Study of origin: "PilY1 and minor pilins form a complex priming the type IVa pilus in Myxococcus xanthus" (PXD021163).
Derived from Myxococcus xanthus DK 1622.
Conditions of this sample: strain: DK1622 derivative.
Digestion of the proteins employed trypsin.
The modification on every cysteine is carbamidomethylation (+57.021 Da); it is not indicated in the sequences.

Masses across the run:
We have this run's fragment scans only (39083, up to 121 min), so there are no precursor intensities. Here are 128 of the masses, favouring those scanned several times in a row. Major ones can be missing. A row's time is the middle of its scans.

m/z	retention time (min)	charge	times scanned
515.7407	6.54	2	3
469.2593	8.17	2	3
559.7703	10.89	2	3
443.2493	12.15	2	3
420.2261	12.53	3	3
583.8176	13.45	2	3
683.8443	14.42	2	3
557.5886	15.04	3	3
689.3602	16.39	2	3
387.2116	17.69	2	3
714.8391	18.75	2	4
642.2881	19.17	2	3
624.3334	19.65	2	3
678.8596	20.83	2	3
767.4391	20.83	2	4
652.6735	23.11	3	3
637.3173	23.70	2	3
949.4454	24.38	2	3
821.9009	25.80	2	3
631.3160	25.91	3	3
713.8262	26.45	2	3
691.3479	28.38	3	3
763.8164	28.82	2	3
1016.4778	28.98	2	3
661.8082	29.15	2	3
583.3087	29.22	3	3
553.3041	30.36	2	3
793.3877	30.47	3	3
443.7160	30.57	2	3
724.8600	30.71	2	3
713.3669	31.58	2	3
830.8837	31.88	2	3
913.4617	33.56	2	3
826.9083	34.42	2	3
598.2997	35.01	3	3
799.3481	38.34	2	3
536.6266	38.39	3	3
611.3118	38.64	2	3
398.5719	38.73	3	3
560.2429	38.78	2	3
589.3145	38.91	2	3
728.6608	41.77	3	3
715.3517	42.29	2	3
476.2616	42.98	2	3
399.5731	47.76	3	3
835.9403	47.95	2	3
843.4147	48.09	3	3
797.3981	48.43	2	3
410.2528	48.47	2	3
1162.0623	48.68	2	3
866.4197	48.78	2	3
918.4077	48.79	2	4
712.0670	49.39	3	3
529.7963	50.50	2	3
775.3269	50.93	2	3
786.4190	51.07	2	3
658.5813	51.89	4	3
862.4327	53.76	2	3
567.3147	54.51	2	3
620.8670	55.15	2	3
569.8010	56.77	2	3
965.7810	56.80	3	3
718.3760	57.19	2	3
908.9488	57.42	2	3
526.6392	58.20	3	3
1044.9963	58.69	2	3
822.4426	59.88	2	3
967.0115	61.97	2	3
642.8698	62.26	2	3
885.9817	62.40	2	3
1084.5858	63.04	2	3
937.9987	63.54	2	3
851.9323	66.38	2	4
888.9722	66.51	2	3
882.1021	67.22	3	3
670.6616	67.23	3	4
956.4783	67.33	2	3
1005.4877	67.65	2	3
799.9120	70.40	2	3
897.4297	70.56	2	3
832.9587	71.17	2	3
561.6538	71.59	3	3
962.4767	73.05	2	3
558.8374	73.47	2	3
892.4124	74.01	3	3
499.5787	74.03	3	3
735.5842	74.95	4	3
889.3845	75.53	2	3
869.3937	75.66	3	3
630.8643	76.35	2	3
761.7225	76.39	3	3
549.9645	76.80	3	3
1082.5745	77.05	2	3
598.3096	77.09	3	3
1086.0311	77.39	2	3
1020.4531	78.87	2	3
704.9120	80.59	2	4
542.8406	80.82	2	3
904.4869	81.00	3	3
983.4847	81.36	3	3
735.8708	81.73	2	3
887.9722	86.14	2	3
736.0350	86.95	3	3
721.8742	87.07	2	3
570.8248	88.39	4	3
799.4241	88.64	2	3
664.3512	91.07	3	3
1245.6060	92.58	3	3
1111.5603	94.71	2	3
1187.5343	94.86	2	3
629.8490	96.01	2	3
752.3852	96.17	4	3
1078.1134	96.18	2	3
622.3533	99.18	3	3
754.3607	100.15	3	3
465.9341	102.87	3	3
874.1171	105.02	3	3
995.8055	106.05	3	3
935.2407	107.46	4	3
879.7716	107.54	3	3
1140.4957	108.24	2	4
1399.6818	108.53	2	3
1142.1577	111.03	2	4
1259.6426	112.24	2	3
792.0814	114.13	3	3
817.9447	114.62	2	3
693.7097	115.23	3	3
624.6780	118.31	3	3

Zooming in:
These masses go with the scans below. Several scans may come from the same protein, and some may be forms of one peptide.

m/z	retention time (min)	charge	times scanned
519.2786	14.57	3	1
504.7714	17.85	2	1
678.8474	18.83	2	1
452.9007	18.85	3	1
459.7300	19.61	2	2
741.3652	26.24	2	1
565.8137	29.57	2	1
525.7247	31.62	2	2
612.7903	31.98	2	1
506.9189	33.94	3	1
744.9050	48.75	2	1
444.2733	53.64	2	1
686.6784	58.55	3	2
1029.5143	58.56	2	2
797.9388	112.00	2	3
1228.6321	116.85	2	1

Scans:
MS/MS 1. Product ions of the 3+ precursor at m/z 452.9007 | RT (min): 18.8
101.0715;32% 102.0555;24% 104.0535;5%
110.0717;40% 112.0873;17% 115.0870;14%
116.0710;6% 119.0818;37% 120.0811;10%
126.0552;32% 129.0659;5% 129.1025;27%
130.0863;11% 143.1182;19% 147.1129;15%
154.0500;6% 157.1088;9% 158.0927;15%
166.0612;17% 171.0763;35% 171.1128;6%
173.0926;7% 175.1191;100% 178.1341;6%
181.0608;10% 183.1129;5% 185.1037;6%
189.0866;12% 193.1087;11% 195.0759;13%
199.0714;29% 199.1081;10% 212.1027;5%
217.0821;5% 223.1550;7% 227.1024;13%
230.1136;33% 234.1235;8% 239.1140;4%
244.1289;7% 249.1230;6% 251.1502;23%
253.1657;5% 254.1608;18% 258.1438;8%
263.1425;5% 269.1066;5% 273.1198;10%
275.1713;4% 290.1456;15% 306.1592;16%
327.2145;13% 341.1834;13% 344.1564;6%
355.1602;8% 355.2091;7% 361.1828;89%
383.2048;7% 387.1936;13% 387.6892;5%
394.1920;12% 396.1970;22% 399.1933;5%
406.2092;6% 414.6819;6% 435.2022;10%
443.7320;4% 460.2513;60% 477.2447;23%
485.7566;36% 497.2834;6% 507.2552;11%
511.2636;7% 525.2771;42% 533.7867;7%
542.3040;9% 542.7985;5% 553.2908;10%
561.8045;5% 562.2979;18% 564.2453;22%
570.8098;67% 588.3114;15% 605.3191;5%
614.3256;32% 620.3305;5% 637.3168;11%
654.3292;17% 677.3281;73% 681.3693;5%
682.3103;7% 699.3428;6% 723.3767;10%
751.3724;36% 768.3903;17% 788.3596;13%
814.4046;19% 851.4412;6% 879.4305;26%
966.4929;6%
Candidate peptides:
1. ESGLRPEQVADR	99%
Source protein: Glu/Leu/Phe/Val dehydrogenase family protein (MXAN_1074, Q1DDD9)
Marked peaks: y1 175.1191 | y3 361.1828 | y10 2+ 570.8098 | y4 460.2513 | b5-H2O 525.2771 | b7-H2O 751.3724 | y8 2+ 485.7566 | y11 2+ 614.3256 | Q immonium 101.0715 | b2-H2O 199.0714 | b8-H2O 879.4305 | a1 102.0555 | y8-NH3 2+ 477.2447 | GL-CO internal 143.1182 | y7 814.4046 | y10-NH3 2+ 562.2979 | RP internal 254.1608 | R-NH3 immonium 112.0873 | y1-NH3 158.0927 | y5 588.3114 | y2 290.1456 | GLR internal 327.2145 | PE internal 227.1024 | a2 189.0866 | PE-CO internal 199.1081 | y2-NH3 273.1198 | y9 2+ 542.3040 | y1-H2O 157.1088 | SGL internal 258.1438 | PEQ internal 355.1602 | RPE internal 383.2048 | y9-NH3 2+ 533.7867 | RPEQ internal 511.2636 | GL internal 171.1128 | y3-NH3 344.1564 | y6-H2O 699.3428 | y10-H2O 2+ 561.8045 | y11-H2O 2+ 605.3191 | y7-NH3 2+ 399.1933 | b5-H2O 2+ 263.1425 | b2 217.0821

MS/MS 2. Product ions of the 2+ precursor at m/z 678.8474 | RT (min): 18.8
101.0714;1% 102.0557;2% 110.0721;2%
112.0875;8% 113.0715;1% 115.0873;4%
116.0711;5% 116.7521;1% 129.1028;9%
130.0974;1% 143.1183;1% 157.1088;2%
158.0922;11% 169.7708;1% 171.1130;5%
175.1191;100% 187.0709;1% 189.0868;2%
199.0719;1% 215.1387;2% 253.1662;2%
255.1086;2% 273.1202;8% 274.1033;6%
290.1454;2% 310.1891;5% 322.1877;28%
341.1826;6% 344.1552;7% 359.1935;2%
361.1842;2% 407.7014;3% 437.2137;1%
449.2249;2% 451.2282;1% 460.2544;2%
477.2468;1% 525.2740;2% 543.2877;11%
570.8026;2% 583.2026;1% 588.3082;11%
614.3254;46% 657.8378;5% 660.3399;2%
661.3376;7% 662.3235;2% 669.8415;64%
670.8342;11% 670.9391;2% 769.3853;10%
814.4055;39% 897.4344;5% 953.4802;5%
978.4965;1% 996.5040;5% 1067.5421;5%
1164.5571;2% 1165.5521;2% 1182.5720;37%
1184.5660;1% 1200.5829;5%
Same neutral mass as scan 1, in a different charge state and at about the same time. Shared peaks include that scan's y1, y2, y3, y4, y5, y7, y10 2+ and y11 2+.
Candidate peptides:
1. ESGLRPEQVADR	99%
Source protein: Glu/Leu/Phe/Val dehydrogenase family protein (MXAN_1074, Q1DDD9)
Marked peaks: y1 175.1191 | precursor-H2O 2+ 669.8415 | y11 2+ 614.3254 | y7 814.4055 | b11 1182.5720 | b5 543.2877 | y5 588.3082 | y1-NH3 158.0922 | b7 769.3853 | y2-NH3 273.1202 | R-NH3 immonium 112.0875 | y3-NH3 344.1552 | b3 274.1033 | GL internal 171.1130 | b9 996.5040 | y8-NH3 953.4802 | b10 1067.5421 | b8 897.4344 | y7 2+ 407.7014 | b5-H2O 525.2740 | y1-H2O 157.1088 | b11-NH3 1165.5521 | y4 460.2544 | b11-H2O 1164.5571 | a2 189.0868 | y2 290.1454 | y3 361.1842 | y10 2+ 570.8026 | a1 102.0557 | b8 2+ 449.2249 | b9-H2O 978.4965 | GL-CO internal 143.1183 | Q immonium 101.0714 | y8-NH3 2+ 477.2468 | AD internal 187.0709 | b2-H2O 199.0719

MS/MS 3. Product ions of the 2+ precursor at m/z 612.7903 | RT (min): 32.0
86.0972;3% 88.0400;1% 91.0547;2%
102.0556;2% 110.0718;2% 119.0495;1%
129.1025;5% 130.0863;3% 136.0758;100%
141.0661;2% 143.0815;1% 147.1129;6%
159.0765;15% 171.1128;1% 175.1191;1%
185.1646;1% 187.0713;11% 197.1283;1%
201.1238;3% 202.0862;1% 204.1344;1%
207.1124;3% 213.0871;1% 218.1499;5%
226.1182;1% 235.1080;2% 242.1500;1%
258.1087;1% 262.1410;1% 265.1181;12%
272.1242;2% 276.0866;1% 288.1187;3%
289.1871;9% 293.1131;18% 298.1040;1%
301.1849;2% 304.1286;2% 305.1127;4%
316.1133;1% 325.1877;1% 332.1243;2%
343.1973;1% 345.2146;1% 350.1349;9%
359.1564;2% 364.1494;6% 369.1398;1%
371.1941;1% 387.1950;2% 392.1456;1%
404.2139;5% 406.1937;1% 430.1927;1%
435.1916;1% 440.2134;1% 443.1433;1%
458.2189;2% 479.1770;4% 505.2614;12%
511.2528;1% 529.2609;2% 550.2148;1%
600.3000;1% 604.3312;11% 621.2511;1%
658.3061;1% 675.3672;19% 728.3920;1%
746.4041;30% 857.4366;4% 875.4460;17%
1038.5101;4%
Candidate peptides:
1. DAYEAAVTDAAK	99%
Source protein: D-alanine--D-alanine ligase (ddl, Q1D0T3)
Marked peaks: Y immonium 136.0758 | y8 746.4041 | y7 675.3672 | YE internal 293.1131 | y9 875.4460 | a2 159.0765 | y5 505.2614 | YE-CO internal 265.1181 | y6 604.3312 | b2 187.0713 | b3 350.1349 | y3 289.1871 | y1 147.1129 | AYE internal 364.1494 | y4 404.2139 | y1-H2O 129.1025 | y2 218.1499 | y10 1038.5101 | b4 479.1770 | y9-H2O 857.4366 | y2-NH3 201.1238 | AY-CO internal 207.1124 | y1-NH3 130.0863 | TDA internal 288.1187 | AY internal 235.1080 | EAA internal 272.1242 | TDAA internal 359.1564 | E immonium 102.0556 | b3-H2O 332.1243 | b5 550.2148 | DAA internal 258.1087 | b6 621.2511 | AAV internal 242.1500 | AV internal 171.1128 | AAVT internal 343.1973 | AA internal 143.0815 | a1 88.0400 | y8-H2O 728.3920 | EAAV internal 371.1941

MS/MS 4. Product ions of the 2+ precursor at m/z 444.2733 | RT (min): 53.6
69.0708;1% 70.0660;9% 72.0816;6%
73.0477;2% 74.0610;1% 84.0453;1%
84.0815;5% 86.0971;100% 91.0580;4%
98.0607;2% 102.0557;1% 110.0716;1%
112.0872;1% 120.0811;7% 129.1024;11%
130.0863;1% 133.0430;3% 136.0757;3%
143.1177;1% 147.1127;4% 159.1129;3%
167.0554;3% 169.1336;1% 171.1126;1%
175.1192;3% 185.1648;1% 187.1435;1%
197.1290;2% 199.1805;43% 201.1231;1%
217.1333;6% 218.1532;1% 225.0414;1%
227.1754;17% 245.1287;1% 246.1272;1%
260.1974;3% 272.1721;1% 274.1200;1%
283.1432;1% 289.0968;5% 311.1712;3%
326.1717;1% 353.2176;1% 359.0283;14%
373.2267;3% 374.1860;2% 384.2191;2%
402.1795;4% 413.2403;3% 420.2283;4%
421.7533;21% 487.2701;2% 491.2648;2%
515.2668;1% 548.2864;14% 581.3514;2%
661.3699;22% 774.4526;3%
Candidate peptides:
1. LLLGACLK	99%
Source protein: D-alanine--D-alanine ligase (ddl, Q1D0T3)
Marked peaks: L/I immonium 86.0971 | a2 199.1805 | y6 661.3699 | b2 227.1754 | y5 548.2864 | y1-H2O 129.1024 | K-NH3 immonium 84.0815 | GAC internal 289.0968 | LGAC internal 402.1795 | y1 147.1127 | y3 420.2283 | C(cam) immonium 133.0430 | y2 260.1974 | y7 774.4526 | y4 491.2648 | LG internal 171.1126 | y1-NH3 130.0863 | CL internal 274.1200 | CL-CO internal 246.1272 | LG-CO internal 143.1177

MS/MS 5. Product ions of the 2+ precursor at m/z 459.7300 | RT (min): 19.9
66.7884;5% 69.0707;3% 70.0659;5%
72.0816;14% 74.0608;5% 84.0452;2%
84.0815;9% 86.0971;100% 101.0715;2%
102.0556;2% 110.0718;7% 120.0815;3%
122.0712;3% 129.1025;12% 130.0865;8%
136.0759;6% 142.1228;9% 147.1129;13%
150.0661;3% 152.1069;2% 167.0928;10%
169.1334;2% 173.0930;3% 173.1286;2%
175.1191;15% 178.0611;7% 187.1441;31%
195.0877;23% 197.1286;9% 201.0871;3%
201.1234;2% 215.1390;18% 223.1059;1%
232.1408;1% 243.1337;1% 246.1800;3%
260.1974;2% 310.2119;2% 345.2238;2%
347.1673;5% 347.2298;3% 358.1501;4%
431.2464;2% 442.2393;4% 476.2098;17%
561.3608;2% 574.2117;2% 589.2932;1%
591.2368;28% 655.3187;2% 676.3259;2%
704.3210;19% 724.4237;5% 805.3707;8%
Candidate peptides:
1. LEVEDTGR	40%
2. another sequence or form	60%
Source protein: Sensor histidine kinase (MXAN_5082, Q1D287), if the peptide is right
Marked peaks: L/I immonium 86.0971 | a2 215.1390 | y1 175.1191 | V immonium 72.0816 | y7 805.3707 | T immonium 74.0608 | E immonium 102.0556 | y6 676.3259 | E-H2O immonium 84.0452 | y2 232.1408 | b2 243.1337
Probably mixed in: GHYTLTVK [z=2] - y1 147.1129 | b2 195.0877 | y2 246.1800 | y3 347.2298 | b3 358.1501 | y5 561.3608 | y6 724.4237

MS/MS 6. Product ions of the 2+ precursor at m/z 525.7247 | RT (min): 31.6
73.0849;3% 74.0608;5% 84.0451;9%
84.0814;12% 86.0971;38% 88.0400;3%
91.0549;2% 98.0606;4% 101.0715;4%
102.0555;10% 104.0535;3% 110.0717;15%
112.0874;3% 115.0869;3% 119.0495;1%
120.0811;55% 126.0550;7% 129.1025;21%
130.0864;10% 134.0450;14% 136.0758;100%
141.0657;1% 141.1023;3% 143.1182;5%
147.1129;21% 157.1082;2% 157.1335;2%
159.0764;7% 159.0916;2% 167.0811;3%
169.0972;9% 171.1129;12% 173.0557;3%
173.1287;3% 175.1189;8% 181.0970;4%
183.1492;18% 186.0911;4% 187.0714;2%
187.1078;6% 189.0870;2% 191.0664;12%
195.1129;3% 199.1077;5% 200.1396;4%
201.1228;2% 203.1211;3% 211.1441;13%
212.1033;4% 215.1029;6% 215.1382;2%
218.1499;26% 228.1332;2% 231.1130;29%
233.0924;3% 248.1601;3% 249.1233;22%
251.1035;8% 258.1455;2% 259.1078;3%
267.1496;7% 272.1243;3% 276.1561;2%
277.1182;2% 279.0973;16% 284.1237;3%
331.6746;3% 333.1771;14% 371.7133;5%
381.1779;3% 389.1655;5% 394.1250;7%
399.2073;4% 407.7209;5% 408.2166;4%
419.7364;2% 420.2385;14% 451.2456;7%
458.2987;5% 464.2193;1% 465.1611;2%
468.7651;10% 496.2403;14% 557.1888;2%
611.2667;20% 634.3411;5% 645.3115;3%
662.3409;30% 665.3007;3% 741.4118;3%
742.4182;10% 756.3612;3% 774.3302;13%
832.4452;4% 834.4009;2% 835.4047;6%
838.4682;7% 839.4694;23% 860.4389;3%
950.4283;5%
Candidate peptides:
1. EFYDYDAK	99%
Source protein: D-alanine--D-alanine ligase (ddl, Q1D0T3)
Marked peaks: Y immonium 136.0758 | F immonium 120.0811 | y2 218.1499 | a2 249.1233 | y1-H2O 129.1025 | y1 147.1129 | y5 611.2667 | y4 496.2403 | y3 333.1771 | y6 774.3302 | K-NH3 immonium 84.0814 | a1 102.0555 | y1-NH3 130.0864 | E-H2O immonium 84.0451 | DYD internal 394.1250 | y2-H2O 200.1396 | b2-H2O 259.1078 | D immonium 88.0400 | YDYD internal 557.1888 | y2-NH3 201.1228 | b2 277.1182 | DYDA internal 465.1611

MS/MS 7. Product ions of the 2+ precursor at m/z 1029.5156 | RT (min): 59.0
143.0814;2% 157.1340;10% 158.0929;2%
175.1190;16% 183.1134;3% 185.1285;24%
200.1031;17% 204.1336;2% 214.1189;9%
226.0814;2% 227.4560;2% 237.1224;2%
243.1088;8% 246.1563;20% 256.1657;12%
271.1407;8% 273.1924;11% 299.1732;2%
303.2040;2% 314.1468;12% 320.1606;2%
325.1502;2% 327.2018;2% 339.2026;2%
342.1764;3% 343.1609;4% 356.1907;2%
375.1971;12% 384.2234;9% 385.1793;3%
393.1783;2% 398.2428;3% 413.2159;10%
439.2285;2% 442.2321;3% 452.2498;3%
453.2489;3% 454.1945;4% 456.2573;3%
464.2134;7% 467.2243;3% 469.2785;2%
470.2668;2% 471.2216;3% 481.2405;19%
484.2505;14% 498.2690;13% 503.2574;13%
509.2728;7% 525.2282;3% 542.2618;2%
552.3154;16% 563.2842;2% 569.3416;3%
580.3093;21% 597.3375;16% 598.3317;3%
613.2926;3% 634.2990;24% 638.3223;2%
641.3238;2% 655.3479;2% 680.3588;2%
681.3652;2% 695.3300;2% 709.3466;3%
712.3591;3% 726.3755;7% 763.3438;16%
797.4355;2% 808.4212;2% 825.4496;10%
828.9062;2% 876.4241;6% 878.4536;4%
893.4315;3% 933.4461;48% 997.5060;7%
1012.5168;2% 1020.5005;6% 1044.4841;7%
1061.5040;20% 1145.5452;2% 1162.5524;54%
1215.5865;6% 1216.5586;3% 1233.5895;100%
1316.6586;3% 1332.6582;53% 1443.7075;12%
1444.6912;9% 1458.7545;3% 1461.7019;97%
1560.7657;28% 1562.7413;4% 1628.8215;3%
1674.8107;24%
Candidate peptides:
1. LAAQNVEVATQGLEMQEAR	99%
Source protein: Outer membrane efflux protein (MXAN_4176, Q1D4S2)
Marked peaks: y11 1233.5895 | y13 1461.7019 | y10 1162.5524 | y12 1332.6582 | y8 933.4461 | y14 1560.7657 | y15 1674.8107 | b2 185.1285 | y5 634.2990 | b6-NH3 580.3093 | y9 1061.5040 | y2 246.1563 | b5-NH3 481.2405 | AQ internal 200.1031 | b6 597.3375 | y1 175.1190 | y6 763.3438 | b5 498.2690 | y4 503.2574 | y3 375.1971 | b3 256.1657 | AQN internal 314.1468 | AQNV internal 413.2159 | a2 157.1340 | b8 825.4496 | b4 384.2234 | NV internal 214.1189 | AAQ internal 271.1407 | QN internal 243.1088 | y9-NH3 1044.4841 | b7 726.3755 | y11-H2O 1215.5865 | y7 876.4241 | NVE internal 343.1609 | QNVE internal 471.2216 | y11-NH3 1216.5586 | NVEV internal 442.2321 | QNV internal 342.1764 | b7-NH3 709.3466 | y16-NH3 2+ 893.4315 | a6 569.3416 | NVE-H2O internal 325.1502 | y15-H2O 2+ 828.9062 | b8-NH3 808.4212 | QGL internal 299.1732 | AA internal 143.0814 | y1-NH3 158.0929

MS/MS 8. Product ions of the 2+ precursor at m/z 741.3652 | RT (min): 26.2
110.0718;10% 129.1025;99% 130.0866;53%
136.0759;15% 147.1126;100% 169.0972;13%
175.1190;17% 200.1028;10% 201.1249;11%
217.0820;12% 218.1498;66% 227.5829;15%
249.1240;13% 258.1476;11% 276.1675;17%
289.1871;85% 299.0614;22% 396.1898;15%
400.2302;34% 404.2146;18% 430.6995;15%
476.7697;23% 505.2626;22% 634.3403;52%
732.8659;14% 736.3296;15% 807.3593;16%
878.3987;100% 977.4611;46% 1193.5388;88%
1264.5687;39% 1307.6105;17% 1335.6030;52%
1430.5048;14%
Relative to scan 3, the neutral mass is about 257.15 Da heavier. Shared peaks include scan 3's y1, y2, y3, y4 and y5. Shifted by that mass: scan 3's b4 to 736.3296 (b6 here), b5 to 807.3593 (b7 here), b6 to 878.3987 (b8 here).
Candidate peptides:
1. TRDAYEAAVTDAAK	99%
Source protein: D-alanine--D-alanine ligase (ddl, Q1D0T3)
Marked peaks: b8 878.3987 | y1 147.1126 | y1-H2O 129.1025 | b11 1193.5388 | y3 289.1871 | y2 218.1498 | y1-NH3 130.0866 | b13 1335.6030 | b9 977.4611 | b12 1264.5687 | y5 505.2626 | y4 404.2146 | b7 807.3593 | b6 736.3296 | Y immonium 136.0759 | b8-H2O 2+ 430.6995 | precursor-NH3 2+ 732.8659 | TD internal 217.0820 | y2-NH3 201.1249

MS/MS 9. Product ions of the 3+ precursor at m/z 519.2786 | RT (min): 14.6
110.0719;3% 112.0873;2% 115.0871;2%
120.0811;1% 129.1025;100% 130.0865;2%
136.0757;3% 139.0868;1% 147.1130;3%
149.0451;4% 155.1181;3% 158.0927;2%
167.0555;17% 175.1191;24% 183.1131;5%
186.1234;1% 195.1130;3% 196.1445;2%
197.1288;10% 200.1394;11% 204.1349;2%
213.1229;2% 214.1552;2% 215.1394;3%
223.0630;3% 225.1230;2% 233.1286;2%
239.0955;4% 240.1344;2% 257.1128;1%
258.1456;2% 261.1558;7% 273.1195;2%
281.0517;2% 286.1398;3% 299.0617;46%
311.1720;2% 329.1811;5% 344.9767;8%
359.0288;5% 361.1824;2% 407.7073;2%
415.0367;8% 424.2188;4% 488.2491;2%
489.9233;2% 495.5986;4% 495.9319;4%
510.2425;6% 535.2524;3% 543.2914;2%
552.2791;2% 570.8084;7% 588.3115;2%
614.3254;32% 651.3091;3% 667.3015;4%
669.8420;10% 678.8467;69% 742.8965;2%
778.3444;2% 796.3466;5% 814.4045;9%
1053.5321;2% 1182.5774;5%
Relative to scan 1, the neutral mass is about 199.13 Da heavier. The peaks in common include that scan's y1, y3, y5, y7, y10 2+ and y11 2+.
Candidate peptides:
1. AKESGLRPEQVADR	99%
Source protein: Glu/Leu/Phe/Val dehydrogenase family protein (MXAN_1074, Q1DDD9)
Marked peaks: y12 2+ 678.8467 | y11 2+ 614.3254 | y1 175.1191 | b2 200.1394 | y12-H2O 2+ 669.8420 | y7 814.4045 | y10 2+ 570.8084 | b3 329.1811 | b2-NH3 183.1131 | y13 3+ 13C 495.9319 | y13 3+ 495.5986 | VAD internal 286.1398 | b3-H2O 311.1720 | y5 588.3115 | y1-NH3 158.0927 | R-NH3 immonium 112.0873 | SGL-H2O internal 240.1344 | y7 2+ 407.7073 | y3 361.1824 | SGL internal 258.1456 | y2-NH3 273.1195 | y13 2+ 742.8965

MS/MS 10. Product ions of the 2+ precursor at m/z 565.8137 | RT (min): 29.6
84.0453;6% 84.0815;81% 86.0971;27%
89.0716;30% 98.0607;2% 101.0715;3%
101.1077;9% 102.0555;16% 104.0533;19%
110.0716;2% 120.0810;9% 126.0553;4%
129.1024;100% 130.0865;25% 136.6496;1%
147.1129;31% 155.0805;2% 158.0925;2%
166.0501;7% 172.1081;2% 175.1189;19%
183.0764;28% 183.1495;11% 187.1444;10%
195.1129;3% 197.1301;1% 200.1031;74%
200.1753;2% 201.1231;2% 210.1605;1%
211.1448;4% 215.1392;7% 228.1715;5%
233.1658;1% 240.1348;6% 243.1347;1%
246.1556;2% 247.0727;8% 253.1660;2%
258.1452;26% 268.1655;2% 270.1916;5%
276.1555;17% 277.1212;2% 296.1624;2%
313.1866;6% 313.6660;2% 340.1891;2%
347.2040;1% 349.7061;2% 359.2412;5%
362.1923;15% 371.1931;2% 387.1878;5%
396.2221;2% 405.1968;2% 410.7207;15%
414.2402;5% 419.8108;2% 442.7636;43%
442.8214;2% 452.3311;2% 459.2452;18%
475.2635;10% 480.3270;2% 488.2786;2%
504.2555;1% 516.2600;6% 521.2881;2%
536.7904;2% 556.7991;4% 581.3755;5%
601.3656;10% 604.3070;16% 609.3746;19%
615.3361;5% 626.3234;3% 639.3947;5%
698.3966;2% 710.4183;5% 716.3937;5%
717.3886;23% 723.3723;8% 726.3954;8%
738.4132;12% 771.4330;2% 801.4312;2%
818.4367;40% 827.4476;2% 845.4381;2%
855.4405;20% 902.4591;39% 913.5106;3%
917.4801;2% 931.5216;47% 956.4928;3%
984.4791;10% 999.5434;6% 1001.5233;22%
Candidate peptides:
1. AQLTLEQTAR	99%
Source protein: Outer membrane efflux protein (MXAN_4176, Q1D4S2)
Marked peaks: b2 200.1031 | y8 931.5216 | y7 818.4367 | b2-NH3 183.0764 | L/I immonium 86.0971 | y6 717.3886 | y1 175.1189 | E immonium 102.0555 | y5 604.3070 | y4 475.2635 | E-H2O immonium 84.0453 | b3 313.1866 | y8-H2O 913.5106 | Q immonium 101.0715 | y1-NH3 158.0925 | a2 172.1081 | y9-H2O 2+ 521.2881 | b4-H2O 396.2221 | b3-NH3 296.1624 | LEQ internal 371.1931 | y2 246.1556 | y3 347.2040

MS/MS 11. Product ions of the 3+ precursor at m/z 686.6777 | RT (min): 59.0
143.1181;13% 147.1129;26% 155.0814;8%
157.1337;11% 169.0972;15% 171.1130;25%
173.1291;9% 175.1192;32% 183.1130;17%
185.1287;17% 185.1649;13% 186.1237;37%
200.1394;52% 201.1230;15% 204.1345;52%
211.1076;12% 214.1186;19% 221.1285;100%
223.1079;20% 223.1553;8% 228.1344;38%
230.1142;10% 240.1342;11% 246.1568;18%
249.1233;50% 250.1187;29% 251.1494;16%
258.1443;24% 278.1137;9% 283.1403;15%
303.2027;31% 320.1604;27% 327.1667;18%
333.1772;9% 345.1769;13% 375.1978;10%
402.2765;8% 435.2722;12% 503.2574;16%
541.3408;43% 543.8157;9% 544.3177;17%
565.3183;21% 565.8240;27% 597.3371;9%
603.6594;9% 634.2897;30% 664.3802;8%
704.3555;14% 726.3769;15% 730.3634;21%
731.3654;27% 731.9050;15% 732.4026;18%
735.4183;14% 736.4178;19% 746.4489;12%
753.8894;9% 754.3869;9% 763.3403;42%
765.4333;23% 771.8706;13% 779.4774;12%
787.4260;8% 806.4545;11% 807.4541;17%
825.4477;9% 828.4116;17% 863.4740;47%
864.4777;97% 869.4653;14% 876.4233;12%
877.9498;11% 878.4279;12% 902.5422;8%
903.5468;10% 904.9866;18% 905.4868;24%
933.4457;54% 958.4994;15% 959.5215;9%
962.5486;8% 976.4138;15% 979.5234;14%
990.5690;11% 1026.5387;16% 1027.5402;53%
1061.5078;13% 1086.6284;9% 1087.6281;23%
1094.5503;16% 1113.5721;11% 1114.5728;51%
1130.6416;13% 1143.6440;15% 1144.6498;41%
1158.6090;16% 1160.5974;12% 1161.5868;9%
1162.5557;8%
Same neutral mass as scan 7, in a different charge state and at about the same time. The peaks in common include that scan's y2, y3, y4, y6, y7, y8, y9 and y10.
Candidate peptides:
1. LAAQNVEVATQGLEMQEAR	90%
Source protein: Outer membrane efflux protein (MXAN_4176, Q1D4S2)
Marked peaks: y8 933.4457 | y6 763.3403 | y1 175.1192 | y2 246.1568 | b2 185.1287 | y4 503.2574 | b7 726.3769 | b10-H2O 979.5234 | y9 1061.5078 | y7 876.4233 | a2 157.1337 | y3 375.1978 | b8 825.4477 | b6 597.3371 | y10 1162.5557

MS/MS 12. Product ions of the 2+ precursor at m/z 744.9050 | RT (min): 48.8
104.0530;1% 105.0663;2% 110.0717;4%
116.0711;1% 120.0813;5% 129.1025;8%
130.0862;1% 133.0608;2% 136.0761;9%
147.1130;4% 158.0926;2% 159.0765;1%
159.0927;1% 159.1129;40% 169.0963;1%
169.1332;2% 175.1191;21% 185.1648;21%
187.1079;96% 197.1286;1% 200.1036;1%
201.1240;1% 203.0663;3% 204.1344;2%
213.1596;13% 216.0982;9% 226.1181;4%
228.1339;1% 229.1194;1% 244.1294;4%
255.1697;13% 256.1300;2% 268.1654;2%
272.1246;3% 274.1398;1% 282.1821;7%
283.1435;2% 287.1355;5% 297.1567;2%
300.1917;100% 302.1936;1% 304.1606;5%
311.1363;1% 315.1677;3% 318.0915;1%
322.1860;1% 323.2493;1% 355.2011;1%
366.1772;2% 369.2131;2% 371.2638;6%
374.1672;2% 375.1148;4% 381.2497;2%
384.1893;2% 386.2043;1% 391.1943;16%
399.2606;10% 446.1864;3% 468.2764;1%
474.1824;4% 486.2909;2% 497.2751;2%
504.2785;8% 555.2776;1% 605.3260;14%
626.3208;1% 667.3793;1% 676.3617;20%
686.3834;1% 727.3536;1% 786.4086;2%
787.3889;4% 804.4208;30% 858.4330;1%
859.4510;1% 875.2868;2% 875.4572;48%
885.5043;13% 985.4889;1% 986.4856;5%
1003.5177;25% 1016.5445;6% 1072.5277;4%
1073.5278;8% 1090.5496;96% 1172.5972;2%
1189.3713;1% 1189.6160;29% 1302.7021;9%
Candidate peptides:
1. SVLVSQAQATLSER	99%
Source protein: Uncharacterized protein (MXAN_3989, Q1D5A4)
Marked peaks: b3 300.1917 | b2 187.1079 | y10 1090.5496 | y8 875.4572 | a2 159.1129 | y7 804.4208 | y11 1189.6160 | y9 1003.5177 | VL-CO internal 185.1648 | y1 175.1191 | y6 676.3617 | y3 391.1943 | y5 605.3260 | VL internal 213.1596 | b4 399.2606 | SQ internal 216.0982 | y12 1302.7021 | y10-NH3 1073.5278 | y4 504.2785 | b3-H2O 282.1821 | a4 371.2638 | y2 304.1606 | y9-NH3 986.4856 | y2-NH3 287.1355 | y7-NH3 787.3889 | VSQ internal 315.1677 | VSQ-H2O internal 297.1567 | y11-NH3 1172.5972 | b5 486.2909 | b4-H2O 381.2497 | y3-NH3 374.1672 | y7-H2O 786.4086 | y1-NH3 158.0926 | VSQA internal 386.2043 | LS internal 201.1240 | b7-H2O 667.3793 | b2-H2O 169.0963 | y8-NH3 858.4330 | QA internal 200.1036

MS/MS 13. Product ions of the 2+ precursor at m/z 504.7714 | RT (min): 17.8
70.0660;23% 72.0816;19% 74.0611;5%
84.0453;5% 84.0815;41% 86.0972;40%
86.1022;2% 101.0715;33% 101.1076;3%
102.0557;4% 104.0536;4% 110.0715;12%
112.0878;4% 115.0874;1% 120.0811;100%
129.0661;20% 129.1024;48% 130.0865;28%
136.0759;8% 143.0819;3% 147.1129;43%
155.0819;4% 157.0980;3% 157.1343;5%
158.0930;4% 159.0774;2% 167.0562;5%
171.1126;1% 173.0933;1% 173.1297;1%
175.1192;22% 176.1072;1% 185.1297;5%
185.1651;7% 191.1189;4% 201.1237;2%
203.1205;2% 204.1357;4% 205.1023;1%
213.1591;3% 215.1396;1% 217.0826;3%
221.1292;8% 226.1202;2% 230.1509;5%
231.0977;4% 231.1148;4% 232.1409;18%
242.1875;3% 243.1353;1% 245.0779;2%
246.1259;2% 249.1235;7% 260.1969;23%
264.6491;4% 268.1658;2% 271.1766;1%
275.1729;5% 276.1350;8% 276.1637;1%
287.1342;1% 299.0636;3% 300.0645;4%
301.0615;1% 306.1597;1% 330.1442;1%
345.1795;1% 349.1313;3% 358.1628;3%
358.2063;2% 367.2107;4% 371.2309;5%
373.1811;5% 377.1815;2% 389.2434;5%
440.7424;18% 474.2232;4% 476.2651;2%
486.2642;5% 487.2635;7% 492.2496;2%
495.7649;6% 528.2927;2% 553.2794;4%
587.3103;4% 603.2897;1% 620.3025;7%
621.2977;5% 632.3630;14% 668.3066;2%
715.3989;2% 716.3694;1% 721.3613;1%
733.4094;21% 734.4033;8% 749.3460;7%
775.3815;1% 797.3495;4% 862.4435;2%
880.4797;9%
Candidate peptides:
1. GAFTKDELK	99%
Source protein: D-alanine--D-alanine ligase (ddl, Q1D0T3)
Marked peaks: F immonium 120.0811 | y1-H2O 129.1024 | y1 147.1129 | K-NH3 immonium 84.0815 | L/I immonium 86.0972 | a2 101.0715 | y1-NH3 130.0865 | y2 260.1969 | y6 733.4094 | b2 129.0661 | y7 2+ 440.7424 | y5 632.3630 | y7 880.4797 | b3 276.1350 | FT-CO internal 221.1292 | FT internal 249.1235 | b5-H2O 487.2635 | b7 749.3460 | b6 620.3025 | precursor-H2O 2+ 495.7649 | E-H2O immonium 84.0453 | TK internal 230.1509 | y3 389.2434 | T immonium 74.0611 | y3-H2O 371.2309 | y6 2+ 367.2107 | FT-H2O internal 231.1148 | E immonium 102.0557 | TKDE internal 474.2232 | DE-CO internal 217.0826 | K immonium 101.1076 | DEL internal 358.1628 | y2-H2O 242.1875 | b4 377.1815 | DE internal 245.0779 | y8 2+ 476.2651 | y6-H2O 2+ 358.2063 | y6-H2O 715.3989 | FTKD internal 492.2496 | EL-CO internal 215.1396 | EL internal 243.1353 | TKD internal 345.1795

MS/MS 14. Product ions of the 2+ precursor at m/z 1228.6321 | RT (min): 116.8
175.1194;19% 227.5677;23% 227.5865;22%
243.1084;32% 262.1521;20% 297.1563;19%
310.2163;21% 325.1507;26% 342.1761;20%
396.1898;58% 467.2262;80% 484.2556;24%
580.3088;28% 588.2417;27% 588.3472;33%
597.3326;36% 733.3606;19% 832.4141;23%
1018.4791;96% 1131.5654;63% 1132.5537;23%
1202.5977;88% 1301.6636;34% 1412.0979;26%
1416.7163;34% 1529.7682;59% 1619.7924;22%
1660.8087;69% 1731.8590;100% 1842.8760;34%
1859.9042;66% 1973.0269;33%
Candidate peptides:
1. QNVAAIQAMLDVAIADEDVNLSR	99%
Source protein: Outer membrane efflux protein (MXAN_4176, Q1D4S2)
Marked peaks: y16 1731.8590 | y9 1018.4791 | y11 1202.5977 | b5-NH3 467.2262 | y15 1660.8087 | y17 1859.9042 | y10 1131.5654 | y14 1529.7682 | b4-NH3 396.1898 | b6 597.3326 | y13 1416.7163 | y12 1301.6636 | y17-NH3 1842.8760 | y5 588.3472 | y18 1973.0269 | b2 243.1084 | b6-NH3 580.3088 | b3-NH3 325.1507 | b5 484.2556 | y7 832.4141 | b3 342.1761 | y2 262.1521 | y1 175.1194

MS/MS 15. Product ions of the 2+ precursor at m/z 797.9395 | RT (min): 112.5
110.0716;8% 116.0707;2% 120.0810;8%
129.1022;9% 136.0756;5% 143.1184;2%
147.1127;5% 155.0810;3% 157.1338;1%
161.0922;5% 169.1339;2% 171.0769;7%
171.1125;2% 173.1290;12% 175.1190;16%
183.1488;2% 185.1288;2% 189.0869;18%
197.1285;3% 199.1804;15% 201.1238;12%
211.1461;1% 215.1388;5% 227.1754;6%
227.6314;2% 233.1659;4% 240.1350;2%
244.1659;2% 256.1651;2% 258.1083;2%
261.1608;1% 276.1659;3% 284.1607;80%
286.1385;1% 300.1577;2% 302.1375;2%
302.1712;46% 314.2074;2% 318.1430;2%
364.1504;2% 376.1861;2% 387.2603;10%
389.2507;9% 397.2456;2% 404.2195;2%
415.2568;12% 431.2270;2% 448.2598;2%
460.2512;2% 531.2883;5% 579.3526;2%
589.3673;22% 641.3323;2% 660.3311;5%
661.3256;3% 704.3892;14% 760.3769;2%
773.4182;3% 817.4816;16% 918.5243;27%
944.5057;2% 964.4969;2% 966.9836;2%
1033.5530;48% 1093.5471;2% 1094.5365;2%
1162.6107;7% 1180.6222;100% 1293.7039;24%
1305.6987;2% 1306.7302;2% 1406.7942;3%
Candidate peptides:
1. TSLIFDTIDTVLTR	99%
Source protein: Glu/Leu/Phe/Val dehydrogenase family protein (MXAN_1074, Q1DDD9)
Marked peaks: y10 1180.6222 | b3-H2O 284.1607 | y9 1033.5530 | b3 302.1712 | y8 918.5243 | y11 1293.7039 | y5 589.3673 | b2 189.0869 | y7 817.4816 | y1 175.1190 | LI-CO internal 199.1804 | y6 704.3892 | SL internal 201.1238 | b4 415.2568 | SL-CO internal 173.1290 | a4 387.2603 | y3 389.2507 | F immonium 120.0810 | y10-H2O 1162.6107 | b2-H2O 171.0769 | LI internal 227.1754 | TI internal 215.1388 | a2 161.0922 | IF-CO internal 233.1659 | TI-H2O internal 197.1285 | y2 276.1659 | y12 1406.7942 | b4-H2O 397.2456 | SLI internal 314.2074 | FDT internal 364.1504 | IFD internal 376.1861 | IF internal 261.1608

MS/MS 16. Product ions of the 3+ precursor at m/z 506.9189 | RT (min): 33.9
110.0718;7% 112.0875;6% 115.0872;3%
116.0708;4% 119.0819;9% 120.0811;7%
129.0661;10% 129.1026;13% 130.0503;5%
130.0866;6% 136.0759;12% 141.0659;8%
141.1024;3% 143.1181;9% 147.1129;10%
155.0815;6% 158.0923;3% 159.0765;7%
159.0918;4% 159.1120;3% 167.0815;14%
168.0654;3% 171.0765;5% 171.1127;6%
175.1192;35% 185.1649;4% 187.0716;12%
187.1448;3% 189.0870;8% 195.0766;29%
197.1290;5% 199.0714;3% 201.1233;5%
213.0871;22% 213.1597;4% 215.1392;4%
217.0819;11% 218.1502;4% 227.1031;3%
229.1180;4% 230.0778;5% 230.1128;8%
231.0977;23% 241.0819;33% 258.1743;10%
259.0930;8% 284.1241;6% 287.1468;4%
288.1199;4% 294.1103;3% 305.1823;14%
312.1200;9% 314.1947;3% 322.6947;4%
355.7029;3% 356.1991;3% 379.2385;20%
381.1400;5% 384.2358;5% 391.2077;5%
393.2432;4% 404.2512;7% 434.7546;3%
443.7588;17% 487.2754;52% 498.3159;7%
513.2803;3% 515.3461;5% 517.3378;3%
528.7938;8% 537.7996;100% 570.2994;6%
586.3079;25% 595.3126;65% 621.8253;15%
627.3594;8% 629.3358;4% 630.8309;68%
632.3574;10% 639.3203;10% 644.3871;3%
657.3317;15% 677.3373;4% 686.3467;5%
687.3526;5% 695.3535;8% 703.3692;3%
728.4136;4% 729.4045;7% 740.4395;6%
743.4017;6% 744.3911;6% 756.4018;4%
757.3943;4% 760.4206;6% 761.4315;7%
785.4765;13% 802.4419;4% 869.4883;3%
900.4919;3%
Candidate peptides:
1. EEADTSELEAIRR	99%
Source protein: Outer membrane efflux protein (MXAN_4176, Q1D4S2)
Marked peaks: y9 2+ 537.7996 | y11 2+ 630.8309 | y10 2+ 595.3126 | y8 2+ 487.2754 | y1 175.1192 | b2-H2O 241.0819 | y10-H2O 2+ 586.3079 | a2 231.0977 | y6 2+ 379.2385 | y7 2+ 443.7588 | y11-H2O 2+ 621.8253 | AD internal 187.0716 | DT internal 217.0819 | y4 2+ 258.1743 | b3-H2O 312.1200 | TS internal 189.0870 | y9-H2O 2+ 528.7938 | y5-NH3 627.3594 | y12 2+ 695.3535 | b2 259.0930 | y4-NH3 498.3159 | AD-CO internal 159.0765 | R-NH3 immonium 112.0875 | y6-NH3 740.4395 | TS-H2O internal 171.0765 | y12-H2O 2+ 686.3467 | y4 515.3461 | y5 2+ 322.6947 | ADT internal 288.1199 | y5 644.3871 | y7-H2O 2+ 434.7546 | y2-NH3 314.1947 | y7-NH3 869.4883 | DT-H2O internal 199.0714 | y1-NH3 158.0923

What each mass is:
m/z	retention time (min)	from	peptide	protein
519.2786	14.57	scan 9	AKESGLRPEQVADR	Glu/Leu/Phe/Val dehydrogenase family protein (Q1DDD9)
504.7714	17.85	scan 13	GAFTKDELK	ddl
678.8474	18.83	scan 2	ESGLRPEQVADR	Glu/Leu/Phe/Val dehydrogenase family protein (Q1DDD9)
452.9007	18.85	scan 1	ESGLRPEQVADR	Glu/Leu/Phe/Val dehydrogenase family protein (Q1DDD9)
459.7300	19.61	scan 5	LEVEDTGR (only a guess)	Sensor histidine kinase (Q1D287), if the peptide is right
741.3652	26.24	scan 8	TRDAYEAAVTDAAK	ddl
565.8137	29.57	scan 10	AQLTLEQTAR	Outer membrane efflux protein (Q1D4S2)
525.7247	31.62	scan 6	EFYDYDAK	ddl
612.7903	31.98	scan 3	DAYEAAVTDAAK	ddl
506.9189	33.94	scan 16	EEADTSELEAIRR	Outer membrane efflux protein (Q1D4S2)
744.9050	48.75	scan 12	SVLVSQAQATLSER	Uncharacterized protein (Q1D5A4)
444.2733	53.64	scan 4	LLLGACLK	ddl
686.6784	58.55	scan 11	LAAQNVEVATQGLEMQEAR	Outer membrane efflux protein (Q1D4S2)
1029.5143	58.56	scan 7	LAAQNVEVATQGLEMQEAR	Outer membrane efflux protein (Q1D4S2)
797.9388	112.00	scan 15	TSLIFDTIDTVLTR	Glu/Leu/Phe/Val dehydrogenase family protein (Q1DDD9)
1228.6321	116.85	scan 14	QNVAAIQAMLDVAIADEDVNLSR	Outer membrane efflux protein (Q1D4S2)

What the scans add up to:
- Scans 1, 2, 9 and 15: 3 peptides of Glu/Leu/Phe/Val dehydrogenase family protein (MXAN_1074, Q1DDD9). These scans cover residues 308-335 of its 343 residues.
- Scans 3, 4, 6, 8 and 13: 5 peptides of D-alanine--D-alanine ligase (ddl, Q1D0T3). These scans cover residues 6-14, 167-180, 216-223 and 310-317 of its 318 residues.
- Scans 7, 10, 11, 14 and 16: 4 peptides of Outer membrane efflux protein (MXAN_4176, Q1D4S2). These scans cover residues 32-54, 140-152, 347-356 and 378-396 of its 448 residues.